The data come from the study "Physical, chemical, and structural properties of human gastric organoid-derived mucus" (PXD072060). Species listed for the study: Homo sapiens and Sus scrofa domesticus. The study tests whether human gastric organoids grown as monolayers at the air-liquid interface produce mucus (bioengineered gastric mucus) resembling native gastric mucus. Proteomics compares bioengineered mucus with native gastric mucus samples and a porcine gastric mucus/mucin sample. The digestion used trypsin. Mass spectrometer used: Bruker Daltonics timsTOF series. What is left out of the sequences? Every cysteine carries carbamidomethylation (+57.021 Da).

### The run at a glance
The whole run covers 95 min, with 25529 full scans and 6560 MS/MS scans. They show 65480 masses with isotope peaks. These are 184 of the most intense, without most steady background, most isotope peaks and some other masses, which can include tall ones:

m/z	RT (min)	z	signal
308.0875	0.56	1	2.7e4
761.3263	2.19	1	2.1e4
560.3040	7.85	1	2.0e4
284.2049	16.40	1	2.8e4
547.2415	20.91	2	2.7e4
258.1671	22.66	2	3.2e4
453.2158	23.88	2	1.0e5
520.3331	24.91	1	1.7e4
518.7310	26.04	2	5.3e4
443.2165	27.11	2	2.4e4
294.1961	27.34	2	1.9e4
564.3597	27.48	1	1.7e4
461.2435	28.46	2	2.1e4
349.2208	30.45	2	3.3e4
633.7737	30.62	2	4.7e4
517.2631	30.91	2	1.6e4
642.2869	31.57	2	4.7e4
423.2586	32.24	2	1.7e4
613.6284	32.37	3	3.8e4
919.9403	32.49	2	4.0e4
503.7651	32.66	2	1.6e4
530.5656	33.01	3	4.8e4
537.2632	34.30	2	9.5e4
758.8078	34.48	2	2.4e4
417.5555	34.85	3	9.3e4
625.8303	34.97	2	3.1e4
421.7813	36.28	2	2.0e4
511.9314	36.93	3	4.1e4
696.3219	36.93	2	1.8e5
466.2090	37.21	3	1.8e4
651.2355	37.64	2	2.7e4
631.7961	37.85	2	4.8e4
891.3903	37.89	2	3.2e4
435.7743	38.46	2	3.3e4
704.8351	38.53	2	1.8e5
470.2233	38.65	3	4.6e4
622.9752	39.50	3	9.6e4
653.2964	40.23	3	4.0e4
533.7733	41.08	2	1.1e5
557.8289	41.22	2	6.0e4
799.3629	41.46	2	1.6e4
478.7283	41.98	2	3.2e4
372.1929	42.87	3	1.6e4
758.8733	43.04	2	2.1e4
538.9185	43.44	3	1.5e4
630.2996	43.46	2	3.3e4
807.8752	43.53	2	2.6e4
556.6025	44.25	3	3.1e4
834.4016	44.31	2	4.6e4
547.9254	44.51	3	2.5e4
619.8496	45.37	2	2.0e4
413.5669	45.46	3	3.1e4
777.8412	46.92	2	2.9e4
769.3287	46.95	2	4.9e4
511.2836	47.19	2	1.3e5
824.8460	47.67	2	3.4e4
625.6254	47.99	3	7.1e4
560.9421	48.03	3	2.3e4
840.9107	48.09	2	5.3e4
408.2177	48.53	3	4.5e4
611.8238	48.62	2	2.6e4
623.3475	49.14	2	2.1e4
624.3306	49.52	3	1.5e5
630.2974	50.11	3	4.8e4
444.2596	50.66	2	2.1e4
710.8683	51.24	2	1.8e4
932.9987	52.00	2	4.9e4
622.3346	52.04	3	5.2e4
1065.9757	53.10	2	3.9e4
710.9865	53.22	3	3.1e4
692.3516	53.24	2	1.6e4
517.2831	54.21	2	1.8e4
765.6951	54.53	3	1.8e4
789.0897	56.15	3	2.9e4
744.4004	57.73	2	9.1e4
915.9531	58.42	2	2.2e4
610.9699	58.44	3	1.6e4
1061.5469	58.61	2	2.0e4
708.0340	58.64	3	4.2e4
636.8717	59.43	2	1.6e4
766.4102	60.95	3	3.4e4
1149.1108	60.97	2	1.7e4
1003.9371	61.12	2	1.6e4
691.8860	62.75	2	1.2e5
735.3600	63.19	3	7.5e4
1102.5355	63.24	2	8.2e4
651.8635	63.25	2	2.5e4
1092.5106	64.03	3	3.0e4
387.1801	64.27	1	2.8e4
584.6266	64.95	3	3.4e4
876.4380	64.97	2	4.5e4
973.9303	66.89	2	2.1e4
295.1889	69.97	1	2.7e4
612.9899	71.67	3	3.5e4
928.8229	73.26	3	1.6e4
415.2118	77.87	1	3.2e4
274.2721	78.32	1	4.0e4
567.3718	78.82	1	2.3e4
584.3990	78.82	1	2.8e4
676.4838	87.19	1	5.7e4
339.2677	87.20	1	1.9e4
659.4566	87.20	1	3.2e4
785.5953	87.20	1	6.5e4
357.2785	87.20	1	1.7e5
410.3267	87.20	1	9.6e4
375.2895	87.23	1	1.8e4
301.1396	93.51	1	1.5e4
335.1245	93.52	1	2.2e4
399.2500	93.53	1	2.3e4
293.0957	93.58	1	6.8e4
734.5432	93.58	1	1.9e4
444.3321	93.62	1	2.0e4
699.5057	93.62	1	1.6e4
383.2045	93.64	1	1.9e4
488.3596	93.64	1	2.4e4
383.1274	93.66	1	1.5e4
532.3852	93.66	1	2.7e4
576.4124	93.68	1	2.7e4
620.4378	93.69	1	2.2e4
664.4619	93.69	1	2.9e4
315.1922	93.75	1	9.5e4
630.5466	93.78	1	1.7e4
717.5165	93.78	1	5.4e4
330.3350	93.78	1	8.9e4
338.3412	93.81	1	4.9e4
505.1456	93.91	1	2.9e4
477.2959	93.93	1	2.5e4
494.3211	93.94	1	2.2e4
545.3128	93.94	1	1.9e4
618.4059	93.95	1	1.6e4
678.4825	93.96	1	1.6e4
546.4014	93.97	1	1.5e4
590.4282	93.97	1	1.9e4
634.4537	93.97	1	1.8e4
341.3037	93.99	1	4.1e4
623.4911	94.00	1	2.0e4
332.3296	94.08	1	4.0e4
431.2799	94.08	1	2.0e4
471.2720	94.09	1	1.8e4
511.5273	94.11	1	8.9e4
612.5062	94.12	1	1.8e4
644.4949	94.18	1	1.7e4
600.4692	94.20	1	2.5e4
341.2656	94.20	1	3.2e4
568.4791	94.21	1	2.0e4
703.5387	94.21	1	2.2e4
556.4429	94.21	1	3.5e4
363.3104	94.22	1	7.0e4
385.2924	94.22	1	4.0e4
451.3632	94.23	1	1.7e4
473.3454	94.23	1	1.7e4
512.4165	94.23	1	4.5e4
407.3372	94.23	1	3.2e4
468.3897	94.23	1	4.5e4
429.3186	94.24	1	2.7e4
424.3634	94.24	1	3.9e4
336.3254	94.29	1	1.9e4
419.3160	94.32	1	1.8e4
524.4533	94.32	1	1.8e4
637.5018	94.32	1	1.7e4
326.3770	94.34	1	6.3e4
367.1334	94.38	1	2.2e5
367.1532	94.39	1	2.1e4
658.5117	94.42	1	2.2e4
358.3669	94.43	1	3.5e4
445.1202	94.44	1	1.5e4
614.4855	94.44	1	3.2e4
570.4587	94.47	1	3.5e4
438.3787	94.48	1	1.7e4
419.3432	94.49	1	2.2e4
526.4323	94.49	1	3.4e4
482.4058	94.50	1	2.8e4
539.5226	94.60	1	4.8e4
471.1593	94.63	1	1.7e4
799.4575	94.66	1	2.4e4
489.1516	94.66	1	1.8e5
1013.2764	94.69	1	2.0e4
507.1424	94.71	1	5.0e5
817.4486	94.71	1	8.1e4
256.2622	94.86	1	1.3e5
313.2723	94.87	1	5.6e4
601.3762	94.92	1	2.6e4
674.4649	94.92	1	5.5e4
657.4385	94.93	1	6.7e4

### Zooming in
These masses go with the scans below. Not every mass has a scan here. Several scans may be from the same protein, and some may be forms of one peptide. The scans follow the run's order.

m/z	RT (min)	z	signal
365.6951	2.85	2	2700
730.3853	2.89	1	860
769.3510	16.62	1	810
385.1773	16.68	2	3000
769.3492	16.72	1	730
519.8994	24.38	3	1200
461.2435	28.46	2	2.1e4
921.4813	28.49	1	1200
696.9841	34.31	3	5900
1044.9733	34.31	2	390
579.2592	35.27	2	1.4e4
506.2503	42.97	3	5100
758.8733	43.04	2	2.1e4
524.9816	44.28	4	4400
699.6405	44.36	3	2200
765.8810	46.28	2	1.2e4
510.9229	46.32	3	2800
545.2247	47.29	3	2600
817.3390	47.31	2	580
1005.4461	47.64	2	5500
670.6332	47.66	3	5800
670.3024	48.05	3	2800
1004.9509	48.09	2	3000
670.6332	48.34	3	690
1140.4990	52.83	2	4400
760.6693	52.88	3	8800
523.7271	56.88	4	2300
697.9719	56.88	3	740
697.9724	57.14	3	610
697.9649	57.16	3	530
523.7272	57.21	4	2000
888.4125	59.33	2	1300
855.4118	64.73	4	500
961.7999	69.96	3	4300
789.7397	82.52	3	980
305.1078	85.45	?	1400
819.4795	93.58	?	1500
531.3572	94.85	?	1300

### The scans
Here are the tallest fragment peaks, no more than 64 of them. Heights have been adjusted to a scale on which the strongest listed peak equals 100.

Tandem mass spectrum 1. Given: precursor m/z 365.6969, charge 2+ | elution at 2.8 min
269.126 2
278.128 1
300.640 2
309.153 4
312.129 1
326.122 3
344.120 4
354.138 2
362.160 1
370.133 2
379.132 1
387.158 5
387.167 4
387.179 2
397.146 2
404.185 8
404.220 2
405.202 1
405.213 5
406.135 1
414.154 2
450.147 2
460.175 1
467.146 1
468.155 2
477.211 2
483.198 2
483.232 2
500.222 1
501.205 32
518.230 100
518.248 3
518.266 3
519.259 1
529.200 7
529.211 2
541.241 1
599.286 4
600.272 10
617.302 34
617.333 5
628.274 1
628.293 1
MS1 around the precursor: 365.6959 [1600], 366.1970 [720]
Marked peaks:
- 404.185: y4
- 518.230: y5
- 617.302: y6
- 309.153: y6++
- 387.158: y4-NH3
- 500.222: y5-H2O
- 501.205: y5-NH3
- 599.286: y6-H2O
- 600.272: y6-NH3
- 300.640: y6-NH3++
- 344.120: int. NGGD
Top candidate: LVNGGDR
Assignment confidence: 85%
Alternatives: none of these (prob. 15%)

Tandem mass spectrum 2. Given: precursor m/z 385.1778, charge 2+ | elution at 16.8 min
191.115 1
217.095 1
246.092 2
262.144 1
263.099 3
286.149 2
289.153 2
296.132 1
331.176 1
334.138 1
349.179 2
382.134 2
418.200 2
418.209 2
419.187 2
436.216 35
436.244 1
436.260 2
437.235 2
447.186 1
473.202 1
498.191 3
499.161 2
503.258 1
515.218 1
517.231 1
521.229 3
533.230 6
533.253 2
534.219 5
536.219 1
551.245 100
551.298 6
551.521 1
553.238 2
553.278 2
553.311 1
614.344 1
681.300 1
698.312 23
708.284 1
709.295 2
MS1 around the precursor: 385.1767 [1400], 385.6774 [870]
Marked peaks:
- 349.179: y3
- 436.216: y4
- 551.245: y5
- 698.312: y6
- 334.138: b3
- 331.176: y3-H2O
- 418.209: y4-H2O
- 419.187: y4-NH3
- 533.230: y5-H2O
- 534.219: y5-NH3
- 191.115: a2
Top candidate: AFDSSSR
Assignment confidence: 98%

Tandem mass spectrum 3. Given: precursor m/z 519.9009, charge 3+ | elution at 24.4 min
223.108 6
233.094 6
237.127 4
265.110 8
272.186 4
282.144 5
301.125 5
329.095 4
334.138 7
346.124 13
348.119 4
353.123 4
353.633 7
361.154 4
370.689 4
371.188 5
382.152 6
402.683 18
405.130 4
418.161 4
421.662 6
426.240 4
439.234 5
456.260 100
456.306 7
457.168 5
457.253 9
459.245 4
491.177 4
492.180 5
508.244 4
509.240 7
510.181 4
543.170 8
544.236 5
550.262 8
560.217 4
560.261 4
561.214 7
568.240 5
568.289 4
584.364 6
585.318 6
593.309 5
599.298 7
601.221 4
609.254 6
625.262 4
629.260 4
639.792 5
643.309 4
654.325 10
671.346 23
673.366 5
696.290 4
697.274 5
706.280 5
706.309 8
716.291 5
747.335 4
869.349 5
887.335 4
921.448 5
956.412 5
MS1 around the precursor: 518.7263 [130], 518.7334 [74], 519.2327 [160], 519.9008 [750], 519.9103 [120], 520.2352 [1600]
Marked peaks:
- 456.260: y4
- 671.346: y6
- 921.448: y8
- 346.124: b3
- 887.335: b7
- 439.234: y4-NH3
- 654.325: y6-NH3
- 491.177: b4-H2O
- 706.280: b6-H2O
- 282.144: int. PSP
Top candidate: DETYQSYSQPSPR
Assignment confidence: 90%

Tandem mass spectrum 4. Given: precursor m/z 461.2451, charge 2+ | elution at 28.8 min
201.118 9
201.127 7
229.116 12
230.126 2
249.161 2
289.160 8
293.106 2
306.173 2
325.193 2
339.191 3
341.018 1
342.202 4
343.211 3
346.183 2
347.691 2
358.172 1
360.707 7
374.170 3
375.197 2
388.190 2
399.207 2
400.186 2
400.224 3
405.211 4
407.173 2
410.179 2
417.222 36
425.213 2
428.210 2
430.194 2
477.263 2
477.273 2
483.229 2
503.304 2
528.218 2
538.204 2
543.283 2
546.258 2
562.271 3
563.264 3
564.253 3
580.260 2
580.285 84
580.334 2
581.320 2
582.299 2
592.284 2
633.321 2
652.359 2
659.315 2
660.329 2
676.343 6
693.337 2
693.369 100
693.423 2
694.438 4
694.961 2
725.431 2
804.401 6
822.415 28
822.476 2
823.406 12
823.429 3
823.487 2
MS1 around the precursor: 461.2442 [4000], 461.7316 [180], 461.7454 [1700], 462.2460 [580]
Marked peaks:
- 289.160: y3
- 417.222: y4
- 580.285: y5
- 693.369: y6
- 822.415: y7
- 229.116: b2
- 342.202: b3
- 633.321: b5
- 399.207: y4-H2O
- 400.186: y4-NH3
- 563.264: y5-NH3
- 676.343: y6-NH3
- 804.401: y7-H2O
- 201.127: a2
- 405.211: int. IYQ
Top candidate: VEIYQGGR
Assignment confidence: 99%

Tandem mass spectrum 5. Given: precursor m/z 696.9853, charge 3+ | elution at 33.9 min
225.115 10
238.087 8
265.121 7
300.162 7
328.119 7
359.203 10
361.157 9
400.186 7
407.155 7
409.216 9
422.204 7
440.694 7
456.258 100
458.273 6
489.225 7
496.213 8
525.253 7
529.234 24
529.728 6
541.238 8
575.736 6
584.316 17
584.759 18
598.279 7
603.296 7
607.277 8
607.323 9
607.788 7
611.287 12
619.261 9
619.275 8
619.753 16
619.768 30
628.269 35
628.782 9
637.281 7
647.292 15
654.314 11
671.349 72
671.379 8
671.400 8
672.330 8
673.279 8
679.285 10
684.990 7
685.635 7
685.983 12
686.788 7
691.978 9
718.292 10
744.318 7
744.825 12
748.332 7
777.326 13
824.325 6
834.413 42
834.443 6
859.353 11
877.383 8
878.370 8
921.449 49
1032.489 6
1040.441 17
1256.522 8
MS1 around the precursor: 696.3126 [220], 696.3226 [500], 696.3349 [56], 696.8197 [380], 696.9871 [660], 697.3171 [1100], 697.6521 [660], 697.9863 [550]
Relative to scan 3, the neutral mass is about 531.25 Da heavier. Shared peaks include that scan's y4, y6 and y8. Moved by the same mass: that scan's b3 to 877.383 (b8 here).
Marked peaks:
- 359.203: y3
- 456.258: y4
- 584.316: y5
- 671.349: y6
- 834.413: y7
- 921.449: y8
- 525.253: y9++
- 647.292: b6
- 877.383: b8
- 1040.441: b9
- 584.759: b10++
- 628.269: b11++
- 654.314: y6-NH3
- 1032.489: y9-NH3
- 598.279: y10-NH3++
- 859.353: b8-H2O
- 575.736: b10-H2O++
- 619.261: b11-H2O++
- 619.753: b11-NH3++
- 744.318: b13-H2O++
- 265.121: int. TY
- 400.186: int. SQPS
- 744.825: b13-H2O++ 13C
Top candidate: SGCVKDETYQSYSQPSPR
Assignment confidence: 98%

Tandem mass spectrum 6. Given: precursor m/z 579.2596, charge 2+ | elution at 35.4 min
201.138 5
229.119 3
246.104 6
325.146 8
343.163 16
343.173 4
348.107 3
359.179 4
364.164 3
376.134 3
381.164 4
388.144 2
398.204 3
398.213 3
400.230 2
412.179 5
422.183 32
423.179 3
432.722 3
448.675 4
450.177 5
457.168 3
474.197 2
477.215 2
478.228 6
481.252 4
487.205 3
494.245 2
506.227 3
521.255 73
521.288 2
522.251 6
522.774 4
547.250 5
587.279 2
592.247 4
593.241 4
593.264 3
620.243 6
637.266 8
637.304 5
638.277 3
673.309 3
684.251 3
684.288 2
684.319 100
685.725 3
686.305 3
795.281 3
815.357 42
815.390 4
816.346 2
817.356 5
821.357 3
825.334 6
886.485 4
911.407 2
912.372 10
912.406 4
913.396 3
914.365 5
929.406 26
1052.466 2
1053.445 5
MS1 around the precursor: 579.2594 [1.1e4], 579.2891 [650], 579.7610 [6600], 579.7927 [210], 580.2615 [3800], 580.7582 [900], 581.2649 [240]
Marked peaks:
- 422.183: y3
- 521.255: y4
- 684.319: y5
- 815.357: y6
- 929.406: y7
- 229.119: b2
- 343.163: b3
- 474.197: b4
- 637.266: b5
- 912.372: y7-NH3
- 325.146: b3-H2O
- 620.243: b5-NH3
- 359.179: int. LNM
Top candidate: DLNMYVSCR
Assignment confidence: 99%

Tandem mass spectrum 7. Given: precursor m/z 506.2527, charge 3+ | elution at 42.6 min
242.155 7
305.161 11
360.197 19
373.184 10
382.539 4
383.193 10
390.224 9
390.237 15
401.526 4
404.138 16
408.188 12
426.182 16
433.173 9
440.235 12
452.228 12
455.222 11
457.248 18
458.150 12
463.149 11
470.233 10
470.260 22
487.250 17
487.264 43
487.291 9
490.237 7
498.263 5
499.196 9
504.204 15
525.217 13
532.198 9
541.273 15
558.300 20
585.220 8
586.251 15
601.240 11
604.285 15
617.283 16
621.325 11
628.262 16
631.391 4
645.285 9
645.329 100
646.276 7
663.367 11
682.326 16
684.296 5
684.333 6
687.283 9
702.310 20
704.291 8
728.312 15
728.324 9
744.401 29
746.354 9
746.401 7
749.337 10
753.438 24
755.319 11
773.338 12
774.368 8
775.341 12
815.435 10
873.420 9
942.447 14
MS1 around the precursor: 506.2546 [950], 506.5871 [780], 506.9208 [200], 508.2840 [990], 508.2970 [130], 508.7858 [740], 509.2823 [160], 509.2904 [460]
Marked peaks:
- 487.264: y5
- 558.300: y6
- 645.329: y7
- 744.401: y8
- 815.435: y9
- 702.310: b6
- 773.338: b7
- 373.184: y4-NH3
- 470.233: y5-NH3
- 541.273: y6-NH3
- 499.196: b5-NH3
- 684.296: b6-H2O
- 755.319: b7-H2O
- 404.138: int. CGW
Top candidate: QLGCGWAVSAPGSAR
Assignment confidence: 90%

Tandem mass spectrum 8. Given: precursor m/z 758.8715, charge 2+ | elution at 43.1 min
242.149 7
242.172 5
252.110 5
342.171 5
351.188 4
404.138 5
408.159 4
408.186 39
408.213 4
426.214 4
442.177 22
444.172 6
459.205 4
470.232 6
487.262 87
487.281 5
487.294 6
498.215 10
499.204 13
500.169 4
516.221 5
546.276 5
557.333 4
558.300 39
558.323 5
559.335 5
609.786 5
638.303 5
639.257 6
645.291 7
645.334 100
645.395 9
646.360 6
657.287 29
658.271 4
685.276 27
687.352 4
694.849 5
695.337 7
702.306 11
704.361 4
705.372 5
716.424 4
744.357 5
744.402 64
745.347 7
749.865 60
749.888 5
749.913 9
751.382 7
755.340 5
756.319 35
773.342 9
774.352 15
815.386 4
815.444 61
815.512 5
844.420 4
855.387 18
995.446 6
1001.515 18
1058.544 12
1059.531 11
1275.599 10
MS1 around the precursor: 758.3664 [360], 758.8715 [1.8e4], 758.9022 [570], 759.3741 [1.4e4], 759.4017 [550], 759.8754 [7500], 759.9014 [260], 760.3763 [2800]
The same neutral mass as scan 7, in a different charge state. Recurring here: scan 7's b6, b7, y5, y6, y7, y8 and y9.
Marked peaks:
- 487.262: y5
- 558.300: y6
- 645.334: y7
- 744.402: y8
- 815.444: y9
- 1001.515: y10
- 1058.544: y11
- 609.786: y12++
- 1275.599: y13
- 638.303: y13++
- 694.849: y14++
- 242.149: b2
- 459.205: b4
- 516.221: b5
- 702.306: b6
- 773.342: b7
- 470.232: y5-NH3
- 442.177: b4-NH3
- 498.215: b5-H2O
- 499.204: b5-NH3
- 685.276: b6-NH3
- 755.340: b7-H2O
- 756.319: b7-NH3
- 855.387: b8-NH3
- 745.347: a7
- 749.865: prec-H2O++
- 404.138: int. CGW
Top candidate: QLGCGWAVSAPGSAR
Assignment confidence: 99%

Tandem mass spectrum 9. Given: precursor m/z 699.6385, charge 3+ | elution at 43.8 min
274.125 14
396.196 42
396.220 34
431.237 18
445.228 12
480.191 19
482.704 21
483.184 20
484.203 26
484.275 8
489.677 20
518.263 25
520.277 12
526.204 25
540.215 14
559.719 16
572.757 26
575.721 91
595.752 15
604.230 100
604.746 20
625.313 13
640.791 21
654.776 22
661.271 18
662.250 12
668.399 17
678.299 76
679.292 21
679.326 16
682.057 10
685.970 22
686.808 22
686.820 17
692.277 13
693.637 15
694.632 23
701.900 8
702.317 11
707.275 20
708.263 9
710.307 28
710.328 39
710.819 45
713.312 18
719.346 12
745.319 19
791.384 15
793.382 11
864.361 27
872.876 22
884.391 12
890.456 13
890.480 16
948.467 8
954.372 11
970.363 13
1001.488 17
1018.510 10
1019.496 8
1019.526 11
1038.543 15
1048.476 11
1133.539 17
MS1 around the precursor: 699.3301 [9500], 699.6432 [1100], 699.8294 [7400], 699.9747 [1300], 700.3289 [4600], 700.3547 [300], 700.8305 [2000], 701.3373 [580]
Marked peaks:
- 431.237: y4
- 518.263: y5
- 678.299: y6
- 791.384: y7
- 396.196: y7++
- 890.456: y8
- 1018.510: y10
- 1133.539: y11
- 872.876: y16++
- 707.275: b6
- 575.721: b10++
- 604.230: b11++
- 710.307: b13++
- 661.271: y6-NH3
- 1001.488: y10-NH3
- 686.820: y13-H2O++
- 864.361: y16-NH3++
- 693.637: prec-H2O+++
Top candidate: THNCGHQEDAGVICSGAQR
Assignment confidence: 99%

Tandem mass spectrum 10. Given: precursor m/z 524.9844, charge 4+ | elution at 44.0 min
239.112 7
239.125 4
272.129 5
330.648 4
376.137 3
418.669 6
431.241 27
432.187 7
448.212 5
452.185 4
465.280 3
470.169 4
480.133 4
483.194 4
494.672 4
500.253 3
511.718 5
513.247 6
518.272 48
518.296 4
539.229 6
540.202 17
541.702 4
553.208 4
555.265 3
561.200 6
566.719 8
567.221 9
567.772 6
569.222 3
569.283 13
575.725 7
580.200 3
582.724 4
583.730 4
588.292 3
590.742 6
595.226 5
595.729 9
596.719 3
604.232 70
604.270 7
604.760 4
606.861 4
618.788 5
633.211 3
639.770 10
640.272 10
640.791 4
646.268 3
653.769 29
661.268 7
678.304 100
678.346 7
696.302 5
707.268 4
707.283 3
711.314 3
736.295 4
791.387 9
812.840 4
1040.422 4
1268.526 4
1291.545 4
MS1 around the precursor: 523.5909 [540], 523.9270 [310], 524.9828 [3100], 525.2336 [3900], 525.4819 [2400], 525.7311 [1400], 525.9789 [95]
Same neutral mass as scan 9, at another charge and at about the same time. The peaks in common include scan 9's b6, b10++, b11++, y4, y5, y6 and y7.
Marked peaks:
- 431.241: y4
- 518.272: y5
- 678.304: y6
- 791.387: y7
- 239.112: b2
- 707.268: b6
- 540.202: b9++
- 575.725: b10++
- 604.232: b11++
- 653.769: b12++
- 500.253: y5-H2O
- 661.268: y6-NH3
- 330.648: y6-H2O++
- 566.719: b10-H2O++
- 567.221: b10-NH3++
- 595.226: b11-H2O++
- 595.729: b11-NH3++
Top candidate: THNCGHQEDAGVICSGAQR
Assignment confidence: 99%

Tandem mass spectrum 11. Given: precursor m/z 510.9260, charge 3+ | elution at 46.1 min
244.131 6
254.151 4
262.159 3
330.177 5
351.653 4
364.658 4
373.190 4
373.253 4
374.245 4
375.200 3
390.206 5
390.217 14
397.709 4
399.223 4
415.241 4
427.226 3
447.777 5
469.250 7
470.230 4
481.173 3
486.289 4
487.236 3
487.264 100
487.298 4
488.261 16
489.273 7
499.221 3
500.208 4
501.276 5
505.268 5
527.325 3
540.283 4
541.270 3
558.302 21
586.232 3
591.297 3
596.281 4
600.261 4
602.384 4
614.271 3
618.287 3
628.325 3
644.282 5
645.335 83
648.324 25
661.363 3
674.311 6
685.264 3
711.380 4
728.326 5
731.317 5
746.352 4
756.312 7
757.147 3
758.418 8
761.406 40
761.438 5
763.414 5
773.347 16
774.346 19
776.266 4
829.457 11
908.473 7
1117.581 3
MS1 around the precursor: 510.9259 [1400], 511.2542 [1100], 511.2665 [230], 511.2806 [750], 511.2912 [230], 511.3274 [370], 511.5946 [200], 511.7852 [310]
Marked peaks:
- 487.264: y5
- 558.302: y6
- 645.335: y7
- 758.418: y8
- 829.457: y9
- 773.347: b7
- 469.250: y5-H2O
- 541.270: y6-NH3
- 756.312: b7-NH3
Top candidate: QLGCGWAISAPGSAR
Assignment confidence: 90%

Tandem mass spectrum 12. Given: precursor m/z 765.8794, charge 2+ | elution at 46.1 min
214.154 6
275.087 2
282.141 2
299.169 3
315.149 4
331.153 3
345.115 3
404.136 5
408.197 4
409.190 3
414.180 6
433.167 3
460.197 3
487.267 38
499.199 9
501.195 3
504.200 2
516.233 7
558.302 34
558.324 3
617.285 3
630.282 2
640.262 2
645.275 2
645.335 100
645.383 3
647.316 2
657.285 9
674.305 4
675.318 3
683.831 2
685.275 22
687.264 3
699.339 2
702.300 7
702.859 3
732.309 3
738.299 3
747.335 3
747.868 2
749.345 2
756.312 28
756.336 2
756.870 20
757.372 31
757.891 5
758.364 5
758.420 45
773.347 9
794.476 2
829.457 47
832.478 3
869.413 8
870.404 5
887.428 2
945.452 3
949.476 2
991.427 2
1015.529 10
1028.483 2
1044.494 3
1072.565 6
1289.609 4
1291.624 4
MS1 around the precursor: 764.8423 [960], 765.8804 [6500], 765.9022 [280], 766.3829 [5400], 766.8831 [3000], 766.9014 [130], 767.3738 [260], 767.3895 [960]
The same neutral mass as scan 11, in a different charge state and at about the same time. Recurring here: that scan's b7, y5, y6, y7, y8 and y9.
Marked peaks:
- 487.267: y5
- 558.302: y6
- 645.335: y7
- 758.420: y8
- 829.457: y9
- 1015.529: y10
- 1072.565: y11
- 1289.609: y13
- 299.169: b3
- 516.233: b5
- 702.300: b6
- 773.347: b7
- 1044.494: b10
- 282.141: b3-NH3
- 499.199: b5-NH3
- 685.275: b6-NH3
- 756.312: b7-NH3
- 869.413: b8-NH3
- 214.154: a2
- 756.870: prec-H2O++
- 757.372: prec-NH3++
- 315.149: int. GWA
Top candidate: QLGCGWAISAPGSAR
Assignment confidence: 99%

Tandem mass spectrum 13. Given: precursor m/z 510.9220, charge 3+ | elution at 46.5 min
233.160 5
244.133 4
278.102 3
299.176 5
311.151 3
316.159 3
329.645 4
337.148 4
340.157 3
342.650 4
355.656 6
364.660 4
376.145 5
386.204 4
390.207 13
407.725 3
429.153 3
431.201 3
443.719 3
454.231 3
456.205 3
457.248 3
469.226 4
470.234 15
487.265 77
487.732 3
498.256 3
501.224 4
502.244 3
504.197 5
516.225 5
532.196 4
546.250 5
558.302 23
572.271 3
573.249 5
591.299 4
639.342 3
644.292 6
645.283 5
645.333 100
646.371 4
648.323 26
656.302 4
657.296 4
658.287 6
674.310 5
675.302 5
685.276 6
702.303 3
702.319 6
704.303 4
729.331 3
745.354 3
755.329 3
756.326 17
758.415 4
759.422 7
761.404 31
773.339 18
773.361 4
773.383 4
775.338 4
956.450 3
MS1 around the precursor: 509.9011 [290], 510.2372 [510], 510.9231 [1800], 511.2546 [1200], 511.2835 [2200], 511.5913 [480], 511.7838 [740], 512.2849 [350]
The same neutral mass as scan 12, in a different charge state and at about the same time. Recurring here: that scan's b3, b5, b6, b7, y5, y6, y7 and y8.
Marked peaks:
- 390.207: y4
- 487.265: y5
- 244.133: y5++
- 558.302: y6
- 645.333: y7
- 758.415: y8
- 299.176: b3
- 516.225: b5
- 702.303: b6
- 773.339: b7
- 316.159: y3-NH3
- 470.234: y5-NH3
- 685.276: b6-NH3
- 755.329: b7-H2O
- 756.326: b7-NH3
- 674.310: a6
Top candidate: QLGCGWAISAPGSAR
Assignment confidence: 99%

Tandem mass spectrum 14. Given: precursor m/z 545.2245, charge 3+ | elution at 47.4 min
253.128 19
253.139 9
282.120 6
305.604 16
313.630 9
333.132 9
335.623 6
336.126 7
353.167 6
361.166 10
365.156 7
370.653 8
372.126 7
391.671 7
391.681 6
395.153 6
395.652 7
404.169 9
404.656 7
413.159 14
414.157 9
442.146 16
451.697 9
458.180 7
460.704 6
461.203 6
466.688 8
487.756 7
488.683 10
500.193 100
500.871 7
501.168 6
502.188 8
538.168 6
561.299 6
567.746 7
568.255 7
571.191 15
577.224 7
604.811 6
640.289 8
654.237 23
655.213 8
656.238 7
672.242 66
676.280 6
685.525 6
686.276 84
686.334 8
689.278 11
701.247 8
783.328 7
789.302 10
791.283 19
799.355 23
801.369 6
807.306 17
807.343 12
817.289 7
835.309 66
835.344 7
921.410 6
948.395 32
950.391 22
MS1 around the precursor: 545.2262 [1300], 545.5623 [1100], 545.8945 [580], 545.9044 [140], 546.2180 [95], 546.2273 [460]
Marked peaks:
- 253.128: y2
- 413.159: y3
- 500.193: y4
- 686.276: y5
- 799.355: y6
- 442.146: b4
- 571.191: b5
- 672.242: b6
- 835.309: b7
- 948.395: b8
- 567.746: b9++
- 395.153: y3-H2O
- 654.237: b6-H2O
- 817.289: b7-H2O
- 414.157: a4
- 807.306: a7
- 282.120: int. SGH
Top candidate: CSGHETYLWSCPH
Assignment confidence: 99%

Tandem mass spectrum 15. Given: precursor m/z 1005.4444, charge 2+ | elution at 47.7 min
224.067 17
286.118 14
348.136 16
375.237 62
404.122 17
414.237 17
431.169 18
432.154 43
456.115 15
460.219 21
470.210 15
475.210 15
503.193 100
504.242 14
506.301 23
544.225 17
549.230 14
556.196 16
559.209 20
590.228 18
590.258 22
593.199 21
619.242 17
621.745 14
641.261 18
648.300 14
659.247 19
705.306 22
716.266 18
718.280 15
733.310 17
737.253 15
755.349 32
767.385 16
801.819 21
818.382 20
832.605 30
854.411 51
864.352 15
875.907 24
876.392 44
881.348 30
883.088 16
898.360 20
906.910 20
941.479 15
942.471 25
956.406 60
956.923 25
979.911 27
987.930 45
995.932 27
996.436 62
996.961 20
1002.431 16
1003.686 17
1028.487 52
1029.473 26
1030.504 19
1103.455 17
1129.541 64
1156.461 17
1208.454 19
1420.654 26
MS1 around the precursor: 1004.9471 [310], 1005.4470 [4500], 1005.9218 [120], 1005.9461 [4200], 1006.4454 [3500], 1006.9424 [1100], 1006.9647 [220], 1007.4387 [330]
Marked peaks:
- 375.237: y3
- 767.385: y6
- 854.411: y7
- 1028.487: y9
- 1129.541: y10
- 1420.654: y13
- 818.382: y16++
- 432.154: b4
- 503.193: b5
- 590.228: b6
- 881.348: b9
- 1156.461: b12
- 716.266: b8-H2O
- 996.436: prec-H2O++
- 404.122: int. CN(+0.98)GA
Top candidate: VCN(+0.98)GASGSFTSSSNFMSIR
Assignment confidence: 95%

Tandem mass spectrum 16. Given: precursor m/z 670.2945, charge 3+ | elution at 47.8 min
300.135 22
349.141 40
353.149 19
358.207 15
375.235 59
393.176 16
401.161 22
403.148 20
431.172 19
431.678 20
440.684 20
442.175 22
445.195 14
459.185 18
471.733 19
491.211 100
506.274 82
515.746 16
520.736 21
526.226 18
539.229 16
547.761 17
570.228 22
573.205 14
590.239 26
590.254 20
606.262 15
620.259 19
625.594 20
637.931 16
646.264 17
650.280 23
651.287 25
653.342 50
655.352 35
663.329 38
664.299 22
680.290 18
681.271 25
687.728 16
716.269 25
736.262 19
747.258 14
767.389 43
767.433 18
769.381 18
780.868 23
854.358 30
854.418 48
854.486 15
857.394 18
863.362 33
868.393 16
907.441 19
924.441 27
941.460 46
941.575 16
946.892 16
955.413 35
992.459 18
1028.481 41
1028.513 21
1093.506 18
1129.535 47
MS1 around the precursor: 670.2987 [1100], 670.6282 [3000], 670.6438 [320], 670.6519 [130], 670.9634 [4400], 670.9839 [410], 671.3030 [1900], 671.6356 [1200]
Against scan 15, this peptide measures about 1.01 Da lighter. The peaks in common include that scan's y3, y6, y7, y9 and y10.
Marked peaks:
- 375.235: y3
- 506.274: y4
- 653.342: y5
- 767.389: y6
- 854.418: y7
- 941.460: y8
- 1028.481: y9
- 1129.535: y10
- 955.413: y18++
- 431.172: b4
- 646.264: b7
- 358.207: y3-NH3
- 924.441: y8-NH3
- 780.868: y15-H2O++
- 946.892: y18-NH3++
- 716.269: b8-NH3
- 664.299: prec-H2O+++
- 393.176: int. GSFT
Top candidate: VCNGASGSFTSSSNFMSIR
Assignment confidence: 90%

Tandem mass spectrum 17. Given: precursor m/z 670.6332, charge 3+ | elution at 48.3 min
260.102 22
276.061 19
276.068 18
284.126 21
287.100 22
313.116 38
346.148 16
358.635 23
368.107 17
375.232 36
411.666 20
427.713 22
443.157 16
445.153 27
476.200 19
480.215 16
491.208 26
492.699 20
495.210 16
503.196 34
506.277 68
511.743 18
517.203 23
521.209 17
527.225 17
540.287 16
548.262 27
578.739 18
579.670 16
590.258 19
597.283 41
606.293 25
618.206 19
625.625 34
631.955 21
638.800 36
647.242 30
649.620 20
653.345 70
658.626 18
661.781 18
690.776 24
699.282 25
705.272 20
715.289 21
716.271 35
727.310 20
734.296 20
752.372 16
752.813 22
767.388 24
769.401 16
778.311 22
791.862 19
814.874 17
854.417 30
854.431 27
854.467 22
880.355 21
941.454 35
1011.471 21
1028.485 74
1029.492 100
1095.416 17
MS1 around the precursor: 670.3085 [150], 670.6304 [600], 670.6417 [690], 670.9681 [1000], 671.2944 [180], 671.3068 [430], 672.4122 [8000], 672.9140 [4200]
The same neutral mass as scan 15, at another charge. Recurring here: scan 15's b5, y3, y6, y7 and y9.
Marked peaks:
- 375.232: y3
- 506.277: y4
- 653.345: y5
- 767.388: y6
- 854.417: y7
- 427.713: y7++
- 941.454: y8
- 1028.485: y9
- 638.800: y11++
- 260.102: b2
- 503.196: b5
- 647.242: b7
- 1011.471: y9-NH3
- 716.271: b8-H2O
Top candidate: VCN(+0.98)GASGSFTSSSNFMSIR
Assignment confidence: 80%
Alternatives: VCNGASGSFTSSSNFMSIR picked at isotope +1 (prob. 10%)
The 1 Da shift has two readings: isotope or deamidation.

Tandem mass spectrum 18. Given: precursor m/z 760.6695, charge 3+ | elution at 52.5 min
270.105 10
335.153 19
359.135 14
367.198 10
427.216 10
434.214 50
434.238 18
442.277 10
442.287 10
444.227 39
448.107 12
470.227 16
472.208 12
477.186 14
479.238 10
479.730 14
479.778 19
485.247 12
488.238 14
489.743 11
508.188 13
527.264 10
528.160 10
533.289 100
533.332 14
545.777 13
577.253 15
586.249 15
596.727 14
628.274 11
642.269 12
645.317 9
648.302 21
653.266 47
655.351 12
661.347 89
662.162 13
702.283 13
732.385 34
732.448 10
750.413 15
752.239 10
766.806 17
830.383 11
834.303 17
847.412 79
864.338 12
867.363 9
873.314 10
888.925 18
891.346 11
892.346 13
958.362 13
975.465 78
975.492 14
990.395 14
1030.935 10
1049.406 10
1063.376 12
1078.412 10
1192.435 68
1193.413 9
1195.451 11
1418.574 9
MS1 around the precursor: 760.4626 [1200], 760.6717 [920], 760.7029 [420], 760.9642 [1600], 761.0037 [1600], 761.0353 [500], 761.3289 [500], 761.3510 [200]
Marked peaks:
- 335.153: y2
- 434.214: y3
- 533.289: y4
- 661.347: y5
- 732.385: y6
- 847.412: y7
- 975.465: y8
- 488.238: y8++
- 444.227: b4
- 834.303: b7
- 891.346: b8
- 1192.435: b10
- 830.383: y7-NH3
- 479.238: y8-H2O++
- 479.730: y8-NH3++
- 586.249: b5-H2O
- 873.314: b8-H2O
- 359.135: int. DGW
- 472.208: int. DIQD
Top candidate: WGTVCDDGWDIQDAQVVCR
Assignment confidence: 99%

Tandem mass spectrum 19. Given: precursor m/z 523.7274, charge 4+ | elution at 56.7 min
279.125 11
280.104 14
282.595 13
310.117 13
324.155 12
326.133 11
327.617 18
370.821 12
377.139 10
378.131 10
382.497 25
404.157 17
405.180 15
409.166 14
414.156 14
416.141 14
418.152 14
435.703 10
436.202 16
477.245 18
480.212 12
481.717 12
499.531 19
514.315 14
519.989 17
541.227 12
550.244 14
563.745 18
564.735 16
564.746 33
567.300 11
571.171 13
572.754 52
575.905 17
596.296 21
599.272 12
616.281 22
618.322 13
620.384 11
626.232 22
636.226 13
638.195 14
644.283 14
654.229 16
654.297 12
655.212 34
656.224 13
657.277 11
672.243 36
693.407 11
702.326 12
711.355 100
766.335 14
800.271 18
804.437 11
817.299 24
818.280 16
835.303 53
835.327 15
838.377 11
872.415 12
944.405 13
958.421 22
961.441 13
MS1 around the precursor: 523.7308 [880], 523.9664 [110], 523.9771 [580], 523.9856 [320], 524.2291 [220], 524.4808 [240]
Against scan 14, this peptide measures about 458.23 Da heavier. Shared peaks include that scan's b6 and b7. Shifted by that mass: scan 14's y2 to 711.355 (y6 here), y4 to 958.421 (y8 here).
Marked peaks:
- 477.245: y4
- 711.355: y6
- 436.202: y7++
- 958.421: y8
- 572.754: y9++
- 672.243: b6
- 835.303: b7
- 418.152: b7++
- 596.296: y5-H2O
- 563.745: y9-H2O++
- 654.229: b6-H2O
- 327.617: b6-H2O++
- 817.299: b7-H2O
Top candidate: CSGHETYLWSCPHSGWK
Assignment confidence: 90%

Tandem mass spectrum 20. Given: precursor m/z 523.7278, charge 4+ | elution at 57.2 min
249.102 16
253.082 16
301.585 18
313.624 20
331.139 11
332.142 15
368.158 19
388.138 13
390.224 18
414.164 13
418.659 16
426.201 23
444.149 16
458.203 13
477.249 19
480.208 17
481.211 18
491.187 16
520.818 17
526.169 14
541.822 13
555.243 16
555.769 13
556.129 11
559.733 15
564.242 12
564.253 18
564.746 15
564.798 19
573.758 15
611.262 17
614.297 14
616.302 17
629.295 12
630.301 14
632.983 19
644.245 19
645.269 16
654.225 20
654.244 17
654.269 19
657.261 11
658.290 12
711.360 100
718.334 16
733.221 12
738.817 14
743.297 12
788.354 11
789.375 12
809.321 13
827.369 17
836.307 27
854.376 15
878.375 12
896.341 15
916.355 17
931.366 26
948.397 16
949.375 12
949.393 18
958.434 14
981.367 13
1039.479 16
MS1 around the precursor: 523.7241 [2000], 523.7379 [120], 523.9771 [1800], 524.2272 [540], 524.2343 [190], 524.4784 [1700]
Same precursor as scan 19 and at about the same time. Recurring here: that scan's y4, y6 and y8.
Marked peaks:
- 477.249: y4
- 614.297: y5
- 711.360: y6
- 958.434: y8
- 629.295: y10++
- 948.397: b8
- 611.262: b10++
- 854.376: y7-NH3
- 564.242: y9-NH3++
- 654.225: b6-H2O
- 368.158: int. HET
- 564.746: y9-NH3++ 13C
- 949.393: b8 13C
Top candidate: CSGHETYLWSCPHSGWK
Assignment confidence: 90%

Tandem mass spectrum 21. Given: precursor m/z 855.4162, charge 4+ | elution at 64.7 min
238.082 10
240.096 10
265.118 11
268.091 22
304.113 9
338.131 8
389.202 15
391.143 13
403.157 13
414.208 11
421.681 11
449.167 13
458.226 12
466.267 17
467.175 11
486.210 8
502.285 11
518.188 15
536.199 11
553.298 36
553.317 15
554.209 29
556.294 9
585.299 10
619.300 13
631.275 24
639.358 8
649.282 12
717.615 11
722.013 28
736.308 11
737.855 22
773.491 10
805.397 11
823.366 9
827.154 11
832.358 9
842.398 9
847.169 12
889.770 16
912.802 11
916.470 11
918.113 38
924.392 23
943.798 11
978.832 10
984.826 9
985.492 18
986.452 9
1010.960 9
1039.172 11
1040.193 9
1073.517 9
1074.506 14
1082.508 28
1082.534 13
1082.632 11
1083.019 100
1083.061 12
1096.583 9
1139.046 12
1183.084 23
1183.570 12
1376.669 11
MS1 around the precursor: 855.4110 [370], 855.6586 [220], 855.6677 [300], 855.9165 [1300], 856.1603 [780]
Marked peaks:
- 737.855: y12++
- 1082.508: y18++
- 722.013: y18+++
- 1139.046: y19++
- 1376.669: y24++
- 918.113: y24+++
- 984.826: y26+++
- 1039.172: y27+++
- 304.113: b3
- 467.175: b4
- 554.209: b5
- 842.398: y7-H2O
- 1073.517: y18-H2O++
- 449.167: b4-H2O
- 536.199: b5-H2O
- 649.282: b6-H2O
- 736.308: b7-H2O
- 924.392: b9-H2O
- 389.202: int. LSST
Top candidate: DSTYSLSSTLSLPTSQYLSHNLYSCEVTHK
Assignment confidence: 60%
Alternatives: none of these (prob. 40%)

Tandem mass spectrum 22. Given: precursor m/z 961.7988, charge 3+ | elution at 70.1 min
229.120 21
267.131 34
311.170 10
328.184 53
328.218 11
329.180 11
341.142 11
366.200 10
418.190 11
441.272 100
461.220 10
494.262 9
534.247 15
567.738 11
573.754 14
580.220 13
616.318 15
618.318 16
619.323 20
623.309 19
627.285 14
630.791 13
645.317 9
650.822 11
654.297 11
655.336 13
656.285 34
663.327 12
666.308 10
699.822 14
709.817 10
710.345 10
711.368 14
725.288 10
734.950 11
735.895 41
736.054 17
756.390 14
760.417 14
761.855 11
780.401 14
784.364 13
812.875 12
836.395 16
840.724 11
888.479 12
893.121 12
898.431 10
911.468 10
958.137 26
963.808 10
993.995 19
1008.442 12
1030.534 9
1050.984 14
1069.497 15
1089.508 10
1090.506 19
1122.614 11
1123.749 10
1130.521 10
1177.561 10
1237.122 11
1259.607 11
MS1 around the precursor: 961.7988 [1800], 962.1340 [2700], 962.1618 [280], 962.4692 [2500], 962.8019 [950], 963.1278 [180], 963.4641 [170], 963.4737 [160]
Marked peaks:
- 267.131: y2
- 366.200: y3
- 494.262: y4
- 229.120: b2
- 328.184: b3
- 441.272: b4
- 311.170: int. TQV-H2O
- 329.180: int. TQV
- 418.190: int. TSTQ
- 580.220: int. YQCQ
- 656.285: int. PGWEW
Top candidate: DLVIPGWEWSYQCQPQITSTQVTF
Assignment confidence: 85%
Alternatives: none of these (prob. 15%)

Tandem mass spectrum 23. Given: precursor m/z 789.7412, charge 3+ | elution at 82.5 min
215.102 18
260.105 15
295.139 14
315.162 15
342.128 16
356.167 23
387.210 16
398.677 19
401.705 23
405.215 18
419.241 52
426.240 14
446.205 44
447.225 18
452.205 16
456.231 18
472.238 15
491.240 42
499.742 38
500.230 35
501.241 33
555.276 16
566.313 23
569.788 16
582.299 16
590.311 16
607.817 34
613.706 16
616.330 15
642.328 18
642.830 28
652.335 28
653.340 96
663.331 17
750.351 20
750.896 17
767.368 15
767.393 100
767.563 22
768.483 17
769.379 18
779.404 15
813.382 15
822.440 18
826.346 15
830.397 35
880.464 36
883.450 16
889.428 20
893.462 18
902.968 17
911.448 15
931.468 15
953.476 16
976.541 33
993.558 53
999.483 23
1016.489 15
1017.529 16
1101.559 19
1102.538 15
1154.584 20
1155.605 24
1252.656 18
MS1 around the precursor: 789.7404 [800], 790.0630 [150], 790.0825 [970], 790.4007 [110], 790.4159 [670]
Marked peaks:
- 419.241: y3
- 566.313: y4
- 653.340: y5
- 767.393: y6
- 880.464: y7
- 993.558: y8
- 1252.656: y10
- 500.230: b4
- 830.397: b7
- 1016.489: b9
- 750.351: y6-NH3
- 976.541: y8-NH3
- 911.448: b8-H2O
- 999.483: b9-NH3
- 472.238: a4
- 387.210: int. CLL
- 446.205: int. SVVC
Top candidate: EQLETQTVSVVCLLNSFFPR
Assignment confidence: 99%

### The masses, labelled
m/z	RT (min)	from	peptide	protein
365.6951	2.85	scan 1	LVNGGDR	DMBT1
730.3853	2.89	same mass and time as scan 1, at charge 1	LVNGGDR	DMBT1
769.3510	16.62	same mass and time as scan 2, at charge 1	AFDSSSR	DMBT1
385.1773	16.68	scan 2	AFDSSSR	DMBT1
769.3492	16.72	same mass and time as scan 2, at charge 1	AFDSSSR	DMBT1
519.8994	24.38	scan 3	DETYQSYSQPSPR	DMBT1
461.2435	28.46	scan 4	VEIYQGGR	DMBT1
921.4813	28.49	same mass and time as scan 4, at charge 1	VEIYQGGR	DMBT1
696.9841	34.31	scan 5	SGCVKDETYQSYSQPSPR	DMBT1
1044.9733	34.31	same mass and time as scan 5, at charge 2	SGCVKDETYQSYSQPSPR	DMBT1
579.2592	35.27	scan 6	DLNMYVSCR	DMBT1
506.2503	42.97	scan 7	QLGCGWAVSAPGSAR	DMBT1
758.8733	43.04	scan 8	QLGCGWAVSAPGSAR	DMBT1
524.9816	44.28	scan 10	THNCGHQEDAGVICSGAQR	DMBT1
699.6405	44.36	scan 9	THNCGHQEDAGVICSGAQR	DMBT1
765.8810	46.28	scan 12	QLGCGWAISAPGSAR	a variant or close relative of DMBT1
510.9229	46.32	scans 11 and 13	QLGCGWAISAPGSAR	a variant or close relative of DMBT1
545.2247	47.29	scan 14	CSGHETYLWSCPH	DMBT1
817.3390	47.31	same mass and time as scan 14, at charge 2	CSGHETYLWSCPH	DMBT1
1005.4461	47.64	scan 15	VCN(+0.98)GASGSFTSSSNFMSIR	DMBT1
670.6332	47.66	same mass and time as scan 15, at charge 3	VCN(+0.98)GASGSFTSSSNFMSIR	DMBT1
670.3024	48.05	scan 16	VCNGASGSFTSSSNFMSIR	DMBT1
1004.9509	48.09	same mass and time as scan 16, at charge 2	VCNGASGSFTSSSNFMSIR	DMBT1
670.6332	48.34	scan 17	VCN(+0.98)GASGSFTSSSNFMSIR (uncertain)	DMBT1
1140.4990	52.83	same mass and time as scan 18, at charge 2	WGTVCDDGWDIQDAQVVCR	DMBT1
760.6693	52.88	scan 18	WGTVCDDGWDIQDAQVVCR	DMBT1
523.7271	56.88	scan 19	CSGHETYLWSCPHSGWK	DMBT1
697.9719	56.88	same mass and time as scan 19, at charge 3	CSGHETYLWSCPHSGWK	DMBT1
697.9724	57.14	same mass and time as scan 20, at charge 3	CSGHETYLWSCPHSGWK	DMBT1
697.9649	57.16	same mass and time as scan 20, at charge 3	CSGHETYLWSCPHSGWK	DMBT1
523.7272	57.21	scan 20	CSGHETYLWSCPHSGWK	DMBT1
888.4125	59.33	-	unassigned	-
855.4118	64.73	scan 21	DSTYSLSSTLSLPTSQYLSHNLYSCEVTHK (uncertain)	Ig-like domain-containing protein (A0A4X1W4H6), if the peptide is right
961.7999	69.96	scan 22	DLVIPGWEWSYQCQPQITSTQVTF	DMBT1
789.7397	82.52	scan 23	EQLETQTVSVVCLLNSFFPR	Ig-like domain-containing protein (A0A4X1W4H6)
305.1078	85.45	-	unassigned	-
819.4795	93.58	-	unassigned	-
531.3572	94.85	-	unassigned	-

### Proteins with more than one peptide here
- Scans 1, 2, 3, 4, 5, 6, 7, 8, 9, 10, 11, 12, 13, 14, 15, 16, 17, 18, 19, 20 and 22: 14 peptides of Scavenger receptor cysteine-rich domain-containing protein DMBT1 (DMBT1, Q4A3R3, Sus scrofa) or of its close relatives.